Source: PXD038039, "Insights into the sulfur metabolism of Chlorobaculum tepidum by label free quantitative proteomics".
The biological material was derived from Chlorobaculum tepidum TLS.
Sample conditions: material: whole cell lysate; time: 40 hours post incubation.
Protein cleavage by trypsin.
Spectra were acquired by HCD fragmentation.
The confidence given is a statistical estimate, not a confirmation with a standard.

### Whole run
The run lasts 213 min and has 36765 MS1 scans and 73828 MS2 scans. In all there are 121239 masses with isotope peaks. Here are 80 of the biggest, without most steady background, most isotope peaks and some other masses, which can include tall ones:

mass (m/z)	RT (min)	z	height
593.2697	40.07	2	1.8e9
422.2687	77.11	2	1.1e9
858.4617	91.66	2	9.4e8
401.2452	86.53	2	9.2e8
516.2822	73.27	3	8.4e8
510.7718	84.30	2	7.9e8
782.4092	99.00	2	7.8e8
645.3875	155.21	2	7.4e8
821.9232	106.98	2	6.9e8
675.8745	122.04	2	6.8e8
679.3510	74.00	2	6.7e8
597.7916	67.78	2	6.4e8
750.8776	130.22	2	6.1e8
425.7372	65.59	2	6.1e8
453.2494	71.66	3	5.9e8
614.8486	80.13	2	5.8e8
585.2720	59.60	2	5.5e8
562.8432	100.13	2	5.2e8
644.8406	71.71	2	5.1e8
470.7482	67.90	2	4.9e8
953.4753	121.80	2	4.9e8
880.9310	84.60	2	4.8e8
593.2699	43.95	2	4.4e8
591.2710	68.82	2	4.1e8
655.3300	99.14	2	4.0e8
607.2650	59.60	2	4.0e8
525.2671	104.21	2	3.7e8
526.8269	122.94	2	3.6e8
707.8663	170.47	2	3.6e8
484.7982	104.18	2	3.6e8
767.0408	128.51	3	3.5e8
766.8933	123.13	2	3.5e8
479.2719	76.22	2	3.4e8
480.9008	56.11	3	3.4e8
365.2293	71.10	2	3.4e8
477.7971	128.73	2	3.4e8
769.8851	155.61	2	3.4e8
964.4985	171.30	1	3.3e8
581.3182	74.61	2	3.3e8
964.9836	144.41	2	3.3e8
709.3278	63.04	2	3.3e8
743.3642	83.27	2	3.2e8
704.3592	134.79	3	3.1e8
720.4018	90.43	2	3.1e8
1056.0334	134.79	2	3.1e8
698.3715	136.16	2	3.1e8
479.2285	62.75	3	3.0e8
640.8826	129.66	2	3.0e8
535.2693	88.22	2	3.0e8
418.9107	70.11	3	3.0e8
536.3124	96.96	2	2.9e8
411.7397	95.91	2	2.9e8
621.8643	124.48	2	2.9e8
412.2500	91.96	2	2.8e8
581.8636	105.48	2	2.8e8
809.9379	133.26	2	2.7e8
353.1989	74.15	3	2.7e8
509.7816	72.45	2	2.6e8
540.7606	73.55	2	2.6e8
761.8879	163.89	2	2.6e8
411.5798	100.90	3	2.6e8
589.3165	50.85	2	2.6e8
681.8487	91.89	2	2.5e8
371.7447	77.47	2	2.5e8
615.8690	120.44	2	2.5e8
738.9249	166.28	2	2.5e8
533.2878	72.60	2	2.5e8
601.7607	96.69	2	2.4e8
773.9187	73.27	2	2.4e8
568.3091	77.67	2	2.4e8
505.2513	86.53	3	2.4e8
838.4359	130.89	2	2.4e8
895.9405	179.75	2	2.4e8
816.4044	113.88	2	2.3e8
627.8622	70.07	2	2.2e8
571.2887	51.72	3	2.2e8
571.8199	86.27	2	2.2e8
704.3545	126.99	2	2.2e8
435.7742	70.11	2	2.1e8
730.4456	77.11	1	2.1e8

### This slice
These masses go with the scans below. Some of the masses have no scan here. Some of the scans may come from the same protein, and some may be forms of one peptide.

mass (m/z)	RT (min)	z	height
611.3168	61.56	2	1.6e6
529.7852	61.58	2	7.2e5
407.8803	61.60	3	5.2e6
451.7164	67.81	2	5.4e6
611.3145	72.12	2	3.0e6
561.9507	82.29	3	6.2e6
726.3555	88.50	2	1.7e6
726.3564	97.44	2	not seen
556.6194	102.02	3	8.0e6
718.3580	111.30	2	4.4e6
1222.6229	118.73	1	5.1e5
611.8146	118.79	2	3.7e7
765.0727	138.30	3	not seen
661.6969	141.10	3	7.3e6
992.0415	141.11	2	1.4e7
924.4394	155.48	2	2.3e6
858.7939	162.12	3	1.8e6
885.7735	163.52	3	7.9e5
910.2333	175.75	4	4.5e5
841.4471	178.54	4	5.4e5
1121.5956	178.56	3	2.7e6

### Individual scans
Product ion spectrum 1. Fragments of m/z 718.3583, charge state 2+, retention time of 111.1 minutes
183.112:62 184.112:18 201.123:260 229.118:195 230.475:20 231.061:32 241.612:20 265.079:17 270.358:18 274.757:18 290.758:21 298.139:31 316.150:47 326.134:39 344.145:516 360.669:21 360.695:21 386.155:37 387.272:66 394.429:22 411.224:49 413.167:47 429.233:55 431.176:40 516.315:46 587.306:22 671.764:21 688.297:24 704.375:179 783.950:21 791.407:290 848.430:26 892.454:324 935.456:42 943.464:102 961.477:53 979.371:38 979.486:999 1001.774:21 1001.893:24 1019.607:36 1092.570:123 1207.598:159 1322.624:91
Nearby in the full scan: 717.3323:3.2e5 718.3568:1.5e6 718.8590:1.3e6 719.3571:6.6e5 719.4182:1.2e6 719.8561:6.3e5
Interpreted peaks:
- y3, 387.272
- y4, 516.315
- y6, 704.375
- y7, 791.407
- y8, 892.454
- y9, 979.486
- y10, 1092.570
- y11, 1207.598
- y12, 1322.624
- b2, 229.118
- b3, 344.145
- y9-H2O, 961.477
- b3-H2O, 326.134
- a2, 201.123
- a3, 316.150
- internal-DD, 231.061
- internal-DDIS, 431.176
Rank 1: LDDISTSGMELVR (very high)
From: Probable transaldolase (tal, Q8KGF8)

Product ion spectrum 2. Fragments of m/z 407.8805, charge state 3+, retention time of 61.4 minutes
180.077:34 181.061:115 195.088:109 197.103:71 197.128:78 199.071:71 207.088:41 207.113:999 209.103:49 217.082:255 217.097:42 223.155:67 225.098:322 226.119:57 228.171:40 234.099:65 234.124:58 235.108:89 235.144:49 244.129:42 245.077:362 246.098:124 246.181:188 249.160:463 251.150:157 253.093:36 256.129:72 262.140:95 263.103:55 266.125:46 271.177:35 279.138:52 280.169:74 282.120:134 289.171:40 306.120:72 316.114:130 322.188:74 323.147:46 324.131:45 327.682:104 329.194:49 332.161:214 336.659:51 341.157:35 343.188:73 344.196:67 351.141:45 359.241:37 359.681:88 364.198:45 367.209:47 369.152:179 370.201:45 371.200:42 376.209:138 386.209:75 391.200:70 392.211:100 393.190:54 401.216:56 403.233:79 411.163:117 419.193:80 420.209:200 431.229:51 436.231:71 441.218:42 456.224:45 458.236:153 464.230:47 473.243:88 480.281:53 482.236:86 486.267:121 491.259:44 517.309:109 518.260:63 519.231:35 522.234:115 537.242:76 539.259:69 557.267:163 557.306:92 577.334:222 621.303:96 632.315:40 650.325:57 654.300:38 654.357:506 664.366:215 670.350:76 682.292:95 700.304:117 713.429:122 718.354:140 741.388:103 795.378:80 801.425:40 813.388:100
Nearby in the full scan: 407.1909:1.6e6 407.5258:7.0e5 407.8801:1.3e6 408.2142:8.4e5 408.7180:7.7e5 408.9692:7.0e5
Interpreted peaks:
- y2, 246.181
- y4, 480.281
- y5, 577.334
- y5^2, 289.171
- y6, 664.366
- y7, 801.425
- y7^2, 401.216
- y9^2, 473.243
- b8, 813.388
- y2-H2O, 228.171
- b8-H2O, 795.378
- a2, 249.160
Rank 1: YLGSHSPAYVK (very high)
From: Polymerase/histidinol phosphatase N-terminal domain-containing protein (CT0328, Q8KFJ8)
Likely co-fragmented peptide: LQGHAPVGTAIR [z=3] - y3 359.241, b4 436.231, y5 517.309, y7 713.429

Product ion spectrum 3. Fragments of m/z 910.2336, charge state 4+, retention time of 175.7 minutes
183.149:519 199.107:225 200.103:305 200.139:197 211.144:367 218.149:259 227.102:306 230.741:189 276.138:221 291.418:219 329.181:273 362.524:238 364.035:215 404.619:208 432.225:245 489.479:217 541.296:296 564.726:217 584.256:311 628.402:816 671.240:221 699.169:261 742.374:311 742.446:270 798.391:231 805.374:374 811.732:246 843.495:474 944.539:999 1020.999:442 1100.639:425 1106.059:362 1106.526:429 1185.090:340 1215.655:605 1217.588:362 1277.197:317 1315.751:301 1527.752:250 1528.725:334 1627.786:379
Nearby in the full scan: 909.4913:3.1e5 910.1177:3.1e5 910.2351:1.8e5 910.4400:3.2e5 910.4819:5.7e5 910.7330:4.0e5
Interpreted peaks:
- y2, 218.149
- y6, 628.402
- y7, 742.446
- y8, 843.495
- y9, 944.539
- y11, 1100.639
- y12, 1215.655
- b2, 276.138
- b6, 798.391
- b13, 1527.752
- b18^2, 1020.999
- b20^2, 1106.059
- y2-H2O, 200.139
Rank 1: M(ox)KFFIDTASLDEIKAANELGVLDGVTTNPSLIAK (high)
From: Probable transaldolase (tal, Q8KGF8)

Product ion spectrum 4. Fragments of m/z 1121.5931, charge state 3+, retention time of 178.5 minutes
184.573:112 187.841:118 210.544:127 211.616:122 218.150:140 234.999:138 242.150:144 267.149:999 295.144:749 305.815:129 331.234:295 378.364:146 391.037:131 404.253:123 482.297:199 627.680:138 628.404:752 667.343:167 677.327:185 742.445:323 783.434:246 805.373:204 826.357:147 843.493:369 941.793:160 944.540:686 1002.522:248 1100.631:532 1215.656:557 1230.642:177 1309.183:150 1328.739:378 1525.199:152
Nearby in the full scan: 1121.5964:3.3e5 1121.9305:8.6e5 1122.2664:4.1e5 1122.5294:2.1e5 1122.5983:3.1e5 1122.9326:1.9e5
Relative to scan 3, this peptide measures about 275.15 Da lighter. Shared peaks include that scan's y2, y6, y7, y8, y9, y11 and y12.
Interpreted peaks:
- y2, 218.150
- y3, 331.234
- y6, 628.404
- y7, 742.445
- y8, 843.493
- y9, 944.540
- y11, 1100.631
- y12, 1215.656
- y13, 1328.739
- b2, 295.144
- b6-H2O, 677.327
- a2, 267.149
- internal-PSLIA, 482.297
Rank 1: FFIDTASLDEIKAANELGVLDGVTTNPSLIAK (high)
From: Probable transaldolase (tal, Q8KGF8)

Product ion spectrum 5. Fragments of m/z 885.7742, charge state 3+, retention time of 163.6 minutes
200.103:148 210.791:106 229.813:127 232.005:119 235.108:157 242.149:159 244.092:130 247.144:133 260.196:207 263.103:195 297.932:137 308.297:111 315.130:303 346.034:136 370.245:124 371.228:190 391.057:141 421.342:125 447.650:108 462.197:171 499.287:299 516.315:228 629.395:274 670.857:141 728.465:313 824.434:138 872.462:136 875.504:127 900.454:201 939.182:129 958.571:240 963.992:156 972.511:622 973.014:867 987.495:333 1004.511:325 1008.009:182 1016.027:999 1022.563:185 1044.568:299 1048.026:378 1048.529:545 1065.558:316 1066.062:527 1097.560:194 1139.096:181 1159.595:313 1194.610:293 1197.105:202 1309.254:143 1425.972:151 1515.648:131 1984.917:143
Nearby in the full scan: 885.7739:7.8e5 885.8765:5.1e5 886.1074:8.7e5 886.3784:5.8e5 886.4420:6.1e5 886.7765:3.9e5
Interpreted peaks:
- y4, 516.315
- y18^2, 1004.511
- y19^2, 1048.026
- y20^2, 1097.560
- b3, 200.103
- b4, 315.130
- b5, 462.197
- y3-NH3, 370.245
- y4-NH3, 499.287
- y10-CH4SO, 1044.568
- y11-CH4SO, 1159.595
- y18-CH4SO^2, 972.511
- y19-CH4SO^2, 1016.027
- y20-CH4SO^2, 1065.558
- internal-GAD, 244.092
- y18-CH4SO^2 M+1, 973.014
- y19^2 M+1, 1048.529
- y20-CH4SO^2 M+1, 1066.062
Rank 1: AGADFVSPFVGRLDDISTSGM(ox)ELVR (high)
From: Probable transaldolase (tal, Q8KGF8)

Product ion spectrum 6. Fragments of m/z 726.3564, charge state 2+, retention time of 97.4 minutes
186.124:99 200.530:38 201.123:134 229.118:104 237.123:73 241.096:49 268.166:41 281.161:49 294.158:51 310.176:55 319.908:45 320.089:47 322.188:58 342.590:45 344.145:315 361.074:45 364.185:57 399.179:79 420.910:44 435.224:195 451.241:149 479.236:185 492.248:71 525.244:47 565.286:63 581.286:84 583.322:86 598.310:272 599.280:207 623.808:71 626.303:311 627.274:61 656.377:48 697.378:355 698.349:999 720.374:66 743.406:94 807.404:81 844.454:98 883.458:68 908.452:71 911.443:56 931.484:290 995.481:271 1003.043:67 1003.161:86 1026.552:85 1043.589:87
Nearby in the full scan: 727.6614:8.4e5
Relative to scan 1, this peptide measures about 16.00 Da heavier. Recurring here: scan 1's b2 and b3. Moved by the same mass: that scan's y6 to 720.374, y7 to 807.404, y8 to 908.452, y9 to 995.481.
Interpreted peaks:
- y6, 720.374
- y7, 807.404
- y8, 908.452
- y9, 995.481
- b2, 229.118
- b3, 344.145
- y6-CH4SO, 656.377
- y7-CH4SO, 743.406
- y8-CH4SO, 844.454
- y9-CH4SO, 931.484
- a2, 201.123
Rank 1: LDDISTSGM(ox)ELVR (very high)
From: Probable transaldolase (tal, Q8KGF8)

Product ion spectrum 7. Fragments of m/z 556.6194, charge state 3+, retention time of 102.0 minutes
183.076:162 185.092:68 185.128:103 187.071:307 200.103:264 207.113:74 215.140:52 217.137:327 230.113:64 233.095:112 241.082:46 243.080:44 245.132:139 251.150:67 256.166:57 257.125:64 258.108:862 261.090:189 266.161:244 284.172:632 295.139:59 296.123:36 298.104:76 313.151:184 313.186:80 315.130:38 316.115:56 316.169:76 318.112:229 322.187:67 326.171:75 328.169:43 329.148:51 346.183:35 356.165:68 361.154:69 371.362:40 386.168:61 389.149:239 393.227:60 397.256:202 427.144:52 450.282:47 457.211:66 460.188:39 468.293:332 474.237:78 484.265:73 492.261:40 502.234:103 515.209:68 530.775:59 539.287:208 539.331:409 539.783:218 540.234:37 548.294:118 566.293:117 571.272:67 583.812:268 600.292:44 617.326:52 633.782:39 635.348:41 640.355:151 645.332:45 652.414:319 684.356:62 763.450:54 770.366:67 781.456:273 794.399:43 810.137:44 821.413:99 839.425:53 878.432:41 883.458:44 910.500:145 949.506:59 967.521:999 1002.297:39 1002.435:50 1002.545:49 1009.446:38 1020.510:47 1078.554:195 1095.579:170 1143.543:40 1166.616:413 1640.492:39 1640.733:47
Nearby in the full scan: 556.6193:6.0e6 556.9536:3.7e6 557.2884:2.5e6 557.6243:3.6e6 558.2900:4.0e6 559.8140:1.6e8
Interpreted peaks:
- y2, 284.172
- y3, 397.256
- y4, 468.293
- y5, 539.331
- y6, 652.414
- y7, 781.456
- y8, 910.500
- y9, 967.521
- y9^2, 484.265
- y10, 1095.579
- y10^2, 548.294
- y11, 1166.616
- y11^2, 583.812
- y12^2, 640.355
- b3, 258.108
- b4, 389.149
- b5, 502.234
- y2-H2O, 266.161
- y4-H2O, 450.282
- y7-H2O, 763.450
- y9-H2O, 949.506
- y10-NH3, 1078.554
- y10-H2O^2, 539.287
- y10-NH3^2, 539.783
- a3, 230.113
- a4, 361.154
- a5, 474.237
- internal-IA, 185.128
- internal-GE, 187.071
- internal-AQ, 200.103
- internal-MI-CO, 217.137
- internal-EM-CO, 233.095
- internal-EM-H2O, 243.080
- internal-MI, 245.132
- internal-IH, 251.150
- internal-LAA, 256.166
- internal-AQG, 257.125
- internal-EM, 261.090
- internal-GEE-H2O, 298.104
- internal-IAQ, 313.186
- internal-QGE, 315.130
- internal-GEE, 316.115
- internal-MIA, 316.169
- internal-GEM, 318.112
- internal-AIH, 322.187
- internal-AQGE, 386.168
- internal-AAIH, 393.227
Rank 1: AGEMIAQGEELAAIHK (very high)
From: Probable transaldolase (tal, Q8KGF8)

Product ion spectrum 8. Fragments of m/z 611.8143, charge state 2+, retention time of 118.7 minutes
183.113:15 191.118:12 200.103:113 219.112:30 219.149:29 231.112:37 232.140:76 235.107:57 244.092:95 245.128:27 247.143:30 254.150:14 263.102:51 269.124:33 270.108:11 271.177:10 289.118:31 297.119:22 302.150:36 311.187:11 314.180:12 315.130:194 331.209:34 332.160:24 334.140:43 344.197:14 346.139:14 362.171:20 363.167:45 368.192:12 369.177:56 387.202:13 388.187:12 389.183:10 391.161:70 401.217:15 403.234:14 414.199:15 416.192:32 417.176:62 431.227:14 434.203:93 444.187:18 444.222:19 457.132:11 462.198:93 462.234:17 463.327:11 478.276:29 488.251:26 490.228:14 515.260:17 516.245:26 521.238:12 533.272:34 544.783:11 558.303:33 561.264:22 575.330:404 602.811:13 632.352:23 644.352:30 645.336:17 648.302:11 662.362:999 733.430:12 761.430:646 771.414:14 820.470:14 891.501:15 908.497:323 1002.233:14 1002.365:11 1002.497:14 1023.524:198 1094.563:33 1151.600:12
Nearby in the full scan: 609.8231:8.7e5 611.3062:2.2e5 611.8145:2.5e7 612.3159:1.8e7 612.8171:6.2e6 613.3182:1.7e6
Relative to scan 5, this peptide measures about 1432.69 Da lighter. The peaks in common include that scan's b3, b4 and b5.
Interpreted peaks:
- y2, 232.140
- y3, 331.209
- y4, 478.276
- y5, 575.330
- y6, 662.362
- y7, 761.430
- y8, 908.497
- y9, 1023.524
- y10, 1094.563
- b3, 200.103
- b4, 315.130
- b5, 462.198
- b6, 561.264
- b7, 648.302
- y3-NH3, 314.180
- y5-NH3, 558.303
- y6-H2O, 644.352
- y6-NH3, 645.336
- b4-H2O, 297.119
- b5-H2O, 444.187
- a5, 434.203
- a6, 533.272
- precursor-H2O^2, 602.811
- internal-FV-CO, 219.149
- internal-DF-CO, 235.107
- internal-GAD, 244.092
- internal-PF, 245.128
- internal-FV, 247.143
- internal-DF, 263.102
- internal-SPF, 332.160
- internal-ADF, 334.140
- internal-PFV, 344.197
- internal-DFV, 362.171
- internal-GADF, 391.161
- internal-PFVG, 401.217
- internal-FVSP, 431.227
Rank 1: AGADFVSPFVGR (very high)
From: Probable transaldolase (tal, Q8KGF8)

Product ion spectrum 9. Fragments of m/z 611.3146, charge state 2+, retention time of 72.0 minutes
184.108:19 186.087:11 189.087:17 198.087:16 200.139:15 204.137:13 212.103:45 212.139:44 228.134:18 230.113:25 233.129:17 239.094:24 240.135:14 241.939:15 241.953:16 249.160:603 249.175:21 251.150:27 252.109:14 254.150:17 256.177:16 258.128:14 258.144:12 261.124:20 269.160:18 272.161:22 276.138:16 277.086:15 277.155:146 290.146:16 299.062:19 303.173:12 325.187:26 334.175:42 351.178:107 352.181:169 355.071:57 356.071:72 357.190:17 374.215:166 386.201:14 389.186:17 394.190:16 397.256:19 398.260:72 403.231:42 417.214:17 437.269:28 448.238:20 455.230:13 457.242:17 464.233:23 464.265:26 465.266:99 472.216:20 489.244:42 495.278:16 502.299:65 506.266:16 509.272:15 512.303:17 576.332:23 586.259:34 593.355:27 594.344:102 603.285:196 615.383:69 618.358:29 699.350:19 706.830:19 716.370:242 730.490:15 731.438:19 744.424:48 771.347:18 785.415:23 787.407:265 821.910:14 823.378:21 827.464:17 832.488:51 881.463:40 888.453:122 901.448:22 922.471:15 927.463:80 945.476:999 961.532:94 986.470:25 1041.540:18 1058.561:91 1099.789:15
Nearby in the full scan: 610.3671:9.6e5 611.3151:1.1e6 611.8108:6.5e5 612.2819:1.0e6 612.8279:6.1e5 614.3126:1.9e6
Interpreted peaks:
- y3, 374.215
- y4, 489.244
- y5, 603.285
- y6, 716.370
- y7, 787.407
- y8, 888.453
- y9, 945.476
- y10, 1058.561
- b2, 277.155
- b3, 334.175
- b5, 506.266
- y3-NH3, 357.190
- y4-NH3, 472.216
- y5-NH3, 586.259
- y9-H2O, 927.463
- y9-H2O^2, 464.233
- y10-NH3, 1041.540
- b4-H2O, 417.214
- b9-H2O, 901.448
- a2, 249.160
- internal-LN-CO, 200.139
- internal-GTA-H2O, 212.103
- internal-LN, 228.134
- internal-GTA, 230.113
- internal-LGT-H2O, 254.150
- internal-LGT, 272.161
Rank 1: YLGTALNDAQR (high)
Likely co-fragmented peptide: GTGNM(ox)ELVLDR [z=2] - y2 290.146, y3 403.231, y4 502.299, y5 615.383, y6 744.424

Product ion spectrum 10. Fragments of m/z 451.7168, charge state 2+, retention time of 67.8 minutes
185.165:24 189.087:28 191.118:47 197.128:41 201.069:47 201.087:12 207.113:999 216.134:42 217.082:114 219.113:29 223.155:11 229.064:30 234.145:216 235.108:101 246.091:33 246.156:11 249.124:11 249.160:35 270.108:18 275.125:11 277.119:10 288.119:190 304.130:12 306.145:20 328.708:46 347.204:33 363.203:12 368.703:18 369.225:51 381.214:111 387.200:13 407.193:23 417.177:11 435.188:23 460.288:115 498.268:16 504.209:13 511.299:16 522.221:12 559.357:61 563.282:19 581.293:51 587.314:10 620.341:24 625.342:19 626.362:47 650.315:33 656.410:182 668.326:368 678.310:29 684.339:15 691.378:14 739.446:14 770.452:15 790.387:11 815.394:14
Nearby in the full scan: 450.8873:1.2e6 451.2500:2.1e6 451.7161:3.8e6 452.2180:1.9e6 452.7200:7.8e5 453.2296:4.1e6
Interpreted peaks:
- y2, 234.145
- y3, 381.214
- y5, 581.293
- y6, 668.326
- y7, 815.394
- b2, 235.108
- b5, 522.221
- y2-H2O, 216.134
- y3-H2O, 363.203
- y5-H2O, 563.282
- y6-H2O, 650.315
- b3-H2O, 304.130
- b5-H2O, 504.209
- a2, 207.113
- internal-SE-CO, 189.087
- internal-AF-CO, 191.118
- internal-EA, 201.087
- internal-SE, 217.082
- internal-AF, 219.113
- internal-SEA-H2O, 270.108
- internal-SEA, 288.119
- internal-AFS, 306.145
- internal-FSEA, 435.188
Rank 1: SFSEAFSK (high)
From: Polymerase/histidinol phosphatase N-terminal domain-containing protein (CT0328, Q8KFJ8)

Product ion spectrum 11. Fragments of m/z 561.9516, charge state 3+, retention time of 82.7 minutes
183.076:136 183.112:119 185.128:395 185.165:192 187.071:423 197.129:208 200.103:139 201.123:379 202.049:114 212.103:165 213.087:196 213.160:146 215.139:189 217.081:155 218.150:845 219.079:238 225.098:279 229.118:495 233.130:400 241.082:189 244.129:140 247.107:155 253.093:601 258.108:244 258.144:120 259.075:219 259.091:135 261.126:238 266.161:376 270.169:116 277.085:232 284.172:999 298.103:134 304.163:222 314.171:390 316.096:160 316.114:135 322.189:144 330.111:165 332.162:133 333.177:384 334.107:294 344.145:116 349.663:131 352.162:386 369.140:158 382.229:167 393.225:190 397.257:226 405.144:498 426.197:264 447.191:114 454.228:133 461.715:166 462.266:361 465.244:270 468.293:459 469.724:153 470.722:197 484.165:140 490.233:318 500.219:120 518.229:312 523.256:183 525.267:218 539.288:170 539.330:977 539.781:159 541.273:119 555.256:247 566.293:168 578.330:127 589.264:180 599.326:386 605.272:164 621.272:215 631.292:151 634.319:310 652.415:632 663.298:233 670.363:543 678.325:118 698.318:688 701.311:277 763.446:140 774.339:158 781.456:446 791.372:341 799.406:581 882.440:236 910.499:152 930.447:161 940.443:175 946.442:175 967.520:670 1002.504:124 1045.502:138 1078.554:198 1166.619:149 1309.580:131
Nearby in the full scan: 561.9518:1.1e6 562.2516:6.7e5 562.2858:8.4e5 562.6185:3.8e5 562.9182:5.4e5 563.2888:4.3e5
Relative to scan 7, the neutral mass is about 16.00 Da heavier. Recurring here: that scan's y3, y4, y5, y6, y7, y8, y9 and y11. Moved by the same mass: scan 7's b4 to 405.144, b5 to 518.229.
Interpreted peaks:
- y2, 284.172
- y3, 397.257
- y4, 468.293
- y5, 539.330
- y5^2, 270.169
- y6, 652.415
- y7, 781.456
- y8, 910.499
- y9, 967.520
- y11, 1166.619
- b3, 258.108
- b4, 405.144
- b5, 518.229
- b6, 589.264
- b8, 774.339
- y2-H2O, 266.161
- y7-H2O, 763.446
- y7-H2O^2, 382.229
- y10-NH3, 1078.554
- y10-H2O^2, 539.288
- y10-NH3^2, 539.781
- b5-CH4SO, 454.228
- b5-H2O, 500.219
- b6-CH4SO, 525.267
- a5, 490.233
- internal-GEE-H2O, 298.103
- internal-ELA, 314.171
- internal-GEM(ox)-H2O, 316.096
- internal-GEE, 316.114
- internal-AIH, 322.189
- internal-M(ox)IA, 332.162
- internal-GEM(ox), 334.107
- internal-AAIH, 393.225
Rank 1: AGEM(ox)IAQGEELAAIHK (very high)
From: Probable transaldolase (tal, Q8KGF8)
Likely co-fragmented peptide: IDMSEYM(ox)EAHTVSR [z=3] - b2 229.118, b4 447.191, y4 462.266, y5 599.326, y6 670.363, y7 799.406, y8 946.442

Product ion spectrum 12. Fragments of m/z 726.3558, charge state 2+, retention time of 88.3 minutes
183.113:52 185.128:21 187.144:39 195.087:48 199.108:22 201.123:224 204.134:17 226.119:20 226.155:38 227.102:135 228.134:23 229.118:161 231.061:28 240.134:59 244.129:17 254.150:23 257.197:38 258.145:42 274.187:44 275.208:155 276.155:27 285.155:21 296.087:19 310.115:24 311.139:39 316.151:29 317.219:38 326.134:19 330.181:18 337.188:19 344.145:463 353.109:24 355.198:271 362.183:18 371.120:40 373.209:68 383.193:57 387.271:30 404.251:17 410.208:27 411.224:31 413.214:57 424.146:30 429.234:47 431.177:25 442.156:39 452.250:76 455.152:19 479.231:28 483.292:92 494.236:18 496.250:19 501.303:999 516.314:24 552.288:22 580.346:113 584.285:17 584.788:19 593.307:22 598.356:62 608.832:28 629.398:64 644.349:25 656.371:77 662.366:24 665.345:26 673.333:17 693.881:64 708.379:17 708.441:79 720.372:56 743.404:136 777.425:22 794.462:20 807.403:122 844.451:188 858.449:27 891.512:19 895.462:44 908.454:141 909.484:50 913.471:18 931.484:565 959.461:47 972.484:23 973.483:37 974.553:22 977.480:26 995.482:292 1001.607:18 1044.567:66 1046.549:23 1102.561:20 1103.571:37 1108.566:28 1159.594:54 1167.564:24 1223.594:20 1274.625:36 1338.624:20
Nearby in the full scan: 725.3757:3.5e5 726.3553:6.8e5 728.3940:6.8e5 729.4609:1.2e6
The same precursor as scan 6, but 9 min earlier. Recurring here: that scan's b2, b3, y6, y7, y8 and y9.
Interpreted peaks:
- y2, 274.187
- y3, 387.271
- y4, 516.314
- y6, 720.372
- y7, 807.403
- y8, 908.454
- y9, 995.482
- y10, 1108.566
- y11, 1223.594
- y12, 1338.624
- b2, 229.118
- b3, 344.145
- y6-CH4SO, 656.371
- y7-CH4SO, 743.404
- y8-CH4SO, 844.451
- y9-CH4SO, 931.484
- y9-H2O, 977.480
- y10-CH4SO, 1044.567
- y11-CH4SO, 1159.594
- y12-CH4SO, 1274.625
- b3-H2O, 326.134
- a2, 201.123
- a3, 316.151
- internal-DDIS, 431.177
Rank 1: LDDISTSGM(ox)ELVR (very high)
From: Probable transaldolase (tal, Q8KGF8)

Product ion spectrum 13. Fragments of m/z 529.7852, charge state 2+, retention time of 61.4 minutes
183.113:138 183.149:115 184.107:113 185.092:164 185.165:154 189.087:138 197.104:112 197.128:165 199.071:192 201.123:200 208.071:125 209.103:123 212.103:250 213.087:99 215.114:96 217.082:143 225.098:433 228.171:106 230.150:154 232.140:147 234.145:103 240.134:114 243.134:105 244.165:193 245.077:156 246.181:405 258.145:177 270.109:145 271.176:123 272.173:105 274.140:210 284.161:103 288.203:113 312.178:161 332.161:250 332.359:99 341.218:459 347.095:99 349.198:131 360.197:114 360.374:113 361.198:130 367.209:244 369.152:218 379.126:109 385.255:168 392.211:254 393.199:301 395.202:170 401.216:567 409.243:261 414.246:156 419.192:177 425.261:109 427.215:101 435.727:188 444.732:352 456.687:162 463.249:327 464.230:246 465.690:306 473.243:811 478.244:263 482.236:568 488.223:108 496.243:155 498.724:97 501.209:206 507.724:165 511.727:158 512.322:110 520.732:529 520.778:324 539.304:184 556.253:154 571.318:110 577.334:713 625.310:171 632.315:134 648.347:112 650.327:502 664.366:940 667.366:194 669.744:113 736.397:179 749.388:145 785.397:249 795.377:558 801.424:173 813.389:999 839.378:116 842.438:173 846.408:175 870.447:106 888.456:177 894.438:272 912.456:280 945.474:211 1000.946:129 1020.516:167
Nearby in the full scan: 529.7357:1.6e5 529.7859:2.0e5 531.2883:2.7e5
Compared with scan 2, this peptide measures about 163.06 Da lighter. The two peak together, so the shorter may have broken off the longer in the ion source. Shared peaks include that scan's y2, y5, y6, y7, y7^2 and y9^2. Moved by the same mass: scan 2's b8 to 650.327 (b7 here).
Interpreted peaks:
- y2, 246.181
- y3, 409.243
- y5, 577.334
- y6, 664.366
- y7, 801.424
- y7^2, 401.216
- y8, 888.456
- y8^2, 444.732
- y9, 945.474
- y9^2, 473.243
- b3, 258.145
- b4, 395.202
- b5, 482.236
- b7, 650.327
- b8, 813.389
- b9, 912.456
- y2-H2O, 228.171
- y8-H2O, 870.447
- y8-H2O^2, 435.727
- b3-H2O, 240.134
- b5-H2O, 464.230
- b7-H2O, 632.315
- b8-H2O, 795.377
- b9-H2O, 894.438
- a3, 230.150
- a4, 367.209
- a8, 785.397
- precursor-H2O^2, 520.778
- internal-SP, 185.092
- internal-SH-CO, 197.104
- internal-SH, 225.098
- internal-PAY, 332.161
- internal-GSHS, 369.152
- internal-SPAY, 419.192
Rank 1: LGSHSPAYVK (very high)
From: Polymerase/histidinol phosphatase N-terminal domain-containing protein (CT0328, Q8KFJ8)

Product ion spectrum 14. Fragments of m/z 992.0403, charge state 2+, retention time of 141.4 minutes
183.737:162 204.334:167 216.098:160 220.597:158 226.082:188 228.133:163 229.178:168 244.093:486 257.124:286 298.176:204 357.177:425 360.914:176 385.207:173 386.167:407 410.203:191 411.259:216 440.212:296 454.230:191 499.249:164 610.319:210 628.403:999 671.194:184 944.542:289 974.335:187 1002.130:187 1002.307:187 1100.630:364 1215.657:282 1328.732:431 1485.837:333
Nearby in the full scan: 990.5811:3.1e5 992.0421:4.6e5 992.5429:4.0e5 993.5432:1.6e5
Compared with scan 4, this peptide measures about 1379.69 Da lighter. Shared peaks include scan 4's y6, y9, y11, y12 and y13.
Interpreted peaks:
- y6, 628.403
- y9, 944.542
- y11, 1100.630
- y12, 1215.657
- y13, 1328.732
- b3, 257.124
- b4, 386.167
- b5, 499.249
- internal-TN, 216.098
- internal-NE-H2O, 226.082
- internal-NE, 244.093
- internal-PSL, 298.176
- internal-NEL, 357.177
- internal-GVLD, 385.207
- internal-PSLI, 411.259
Rank 1: AANELGVLDGVTTNPSLIAK (high)
From: Probable transaldolase (tal, Q8KGF8)

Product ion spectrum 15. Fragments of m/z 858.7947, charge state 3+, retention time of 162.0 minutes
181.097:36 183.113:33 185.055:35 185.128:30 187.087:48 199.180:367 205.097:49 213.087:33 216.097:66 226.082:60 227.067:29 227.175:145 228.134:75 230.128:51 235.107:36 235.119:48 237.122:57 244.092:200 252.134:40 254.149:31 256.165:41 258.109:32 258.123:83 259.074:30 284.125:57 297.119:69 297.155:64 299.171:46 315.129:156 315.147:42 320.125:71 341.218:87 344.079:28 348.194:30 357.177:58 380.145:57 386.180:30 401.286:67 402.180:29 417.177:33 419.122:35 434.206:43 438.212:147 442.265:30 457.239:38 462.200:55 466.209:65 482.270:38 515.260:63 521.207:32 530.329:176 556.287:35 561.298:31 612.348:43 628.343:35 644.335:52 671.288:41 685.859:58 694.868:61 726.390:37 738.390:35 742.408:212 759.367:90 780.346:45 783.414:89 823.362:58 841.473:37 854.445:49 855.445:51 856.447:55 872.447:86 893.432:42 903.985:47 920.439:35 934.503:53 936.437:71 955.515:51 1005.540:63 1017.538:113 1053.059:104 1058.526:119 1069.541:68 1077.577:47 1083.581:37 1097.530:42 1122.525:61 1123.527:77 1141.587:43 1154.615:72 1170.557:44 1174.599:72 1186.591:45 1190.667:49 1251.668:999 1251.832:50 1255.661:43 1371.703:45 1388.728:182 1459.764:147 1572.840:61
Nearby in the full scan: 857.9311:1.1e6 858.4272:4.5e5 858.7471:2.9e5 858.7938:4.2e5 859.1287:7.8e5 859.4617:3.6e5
Interpreted peaks:
- y3, 401.286
- y4, 530.329
- y6, 742.408
- y7, 841.473
- y8, 955.515
- y9, 1083.581
- y10, 1154.615
- y11, 1251.668
- y12, 1388.728
- y12^2, 694.868
- y13, 1459.764
- y14, 1572.840
- y16^2, 903.985
- y19^2, 1017.538
- y20^2, 1053.059
- y22^2, 1174.599
- b2, 227.175
- b3, 341.218
- y12-NH3, 1371.703
- y12-H2O^2, 685.859
- a2, 199.180
- internal-LA, 185.128
- internal-PD, 213.087
- internal-NE-CO, 216.097
- internal-NE-H2O, 226.082
- internal-IN, 228.134
- internal-SF, 235.107
- internal-HP, 235.119
- internal-NE, 244.092
- internal-EAG, 258.109
- internal-NEA-H2O, 297.119
- internal-PAQ, 297.155
- internal-AGGL, 299.171
- internal-NEA, 315.129
- internal-LSF, 348.194
- internal-INE, 357.177
Rank 1: LINEAGGLSFLAHPAQNVPDEILR (very high)
From: Polymerase/histidinol phosphatase N-terminal domain-containing protein (CT0328, Q8KFJ8)

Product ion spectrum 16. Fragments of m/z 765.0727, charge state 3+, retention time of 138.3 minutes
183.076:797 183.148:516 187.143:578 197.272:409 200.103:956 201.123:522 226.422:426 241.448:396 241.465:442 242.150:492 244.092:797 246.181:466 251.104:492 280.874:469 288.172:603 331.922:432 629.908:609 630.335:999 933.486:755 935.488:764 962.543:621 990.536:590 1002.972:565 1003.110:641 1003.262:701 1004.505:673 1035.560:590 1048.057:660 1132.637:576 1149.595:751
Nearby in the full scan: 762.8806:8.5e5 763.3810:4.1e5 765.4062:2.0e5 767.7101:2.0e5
Interpreted peaks:
- y2, 246.181
- y8, 935.488
- y19^2, 990.536
- b2, 200.103
- b10, 1004.505
- b13^2, 630.335
- b2-NH3, 183.076
- internal-AAV, 242.150
Rank 1: AQNGSVGRPHIAAVLQDEGFVK (high)
From: Polymerase/histidinol phosphatase N-terminal domain-containing protein (CT0328, Q8KFJ8)

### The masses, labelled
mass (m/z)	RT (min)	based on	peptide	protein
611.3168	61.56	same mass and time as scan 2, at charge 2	YLGSHSPAYVK	Polymerase/histidinol phosphatase N-terminal domain-containing protein (Q8KFJ8)
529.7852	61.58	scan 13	LGSHSPAYVK	Polymerase/histidinol phosphatase N-terminal domain-containing protein (Q8KFJ8)
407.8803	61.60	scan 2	YLGSHSPAYVK	Polymerase/histidinol phosphatase N-terminal domain-containing protein (Q8KFJ8)
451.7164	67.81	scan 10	SFSEAFSK	Polymerase/histidinol phosphatase N-terminal domain-containing protein (Q8KFJ8)
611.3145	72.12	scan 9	YLGTALNDAQR	-
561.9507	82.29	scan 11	AGEM(ox)IAQGEELAAIHK	tal
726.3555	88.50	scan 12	LDDISTSGM(ox)ELVR	tal
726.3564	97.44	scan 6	LDDISTSGM(ox)ELVR	tal
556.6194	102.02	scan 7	AGEMIAQGEELAAIHK	tal
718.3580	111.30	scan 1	LDDISTSGMELVR	tal
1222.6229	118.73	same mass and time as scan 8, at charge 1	AGADFVSPFVGR	tal
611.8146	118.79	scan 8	AGADFVSPFVGR	tal
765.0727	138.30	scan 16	AQNGSVGRPHIAAVLQDEGFVK	Polymerase/histidinol phosphatase N-terminal domain-containing protein (Q8KFJ8)
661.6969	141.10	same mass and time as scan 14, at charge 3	AANELGVLDGVTTNPSLIAK	tal
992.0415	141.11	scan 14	AANELGVLDGVTTNPSLIAK	tal
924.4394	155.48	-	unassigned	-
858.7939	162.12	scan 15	LINEAGGLSFLAHPAQNVPDEILR	Polymerase/histidinol phosphatase N-terminal domain-containing protein (Q8KFJ8)
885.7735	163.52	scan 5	AGADFVSPFVGRLDDISTSGM(ox)ELVR	tal
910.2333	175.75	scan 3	M(ox)KFFIDTASLDEIKAANELGVLDGVTTNPSLIAK	tal
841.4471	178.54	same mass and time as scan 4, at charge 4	FFIDTASLDEIKAANELGVLDGVTTNPSLIAK	tal
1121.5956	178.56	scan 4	FFIDTASLDEIKAANELGVLDGVTTNPSLIAK	tal

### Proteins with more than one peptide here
- Scans 1, 3, 4, 5, 6, 7, 8, 11, 12 and 14: 7 peptides of Probable transaldolase (tal, Q8KGF8). These scans cover residues 1-34, 71-86 and 129-153 of its 222 residues.
- Scans 2, 10, 13, 15 and 16: 5 peptides of Polymerase/histidinol phosphatase N-terminal domain-containing protein (CT0328, Q8KFJ8). These scans cover residues 138-178 and 190-213 of its 288 residues.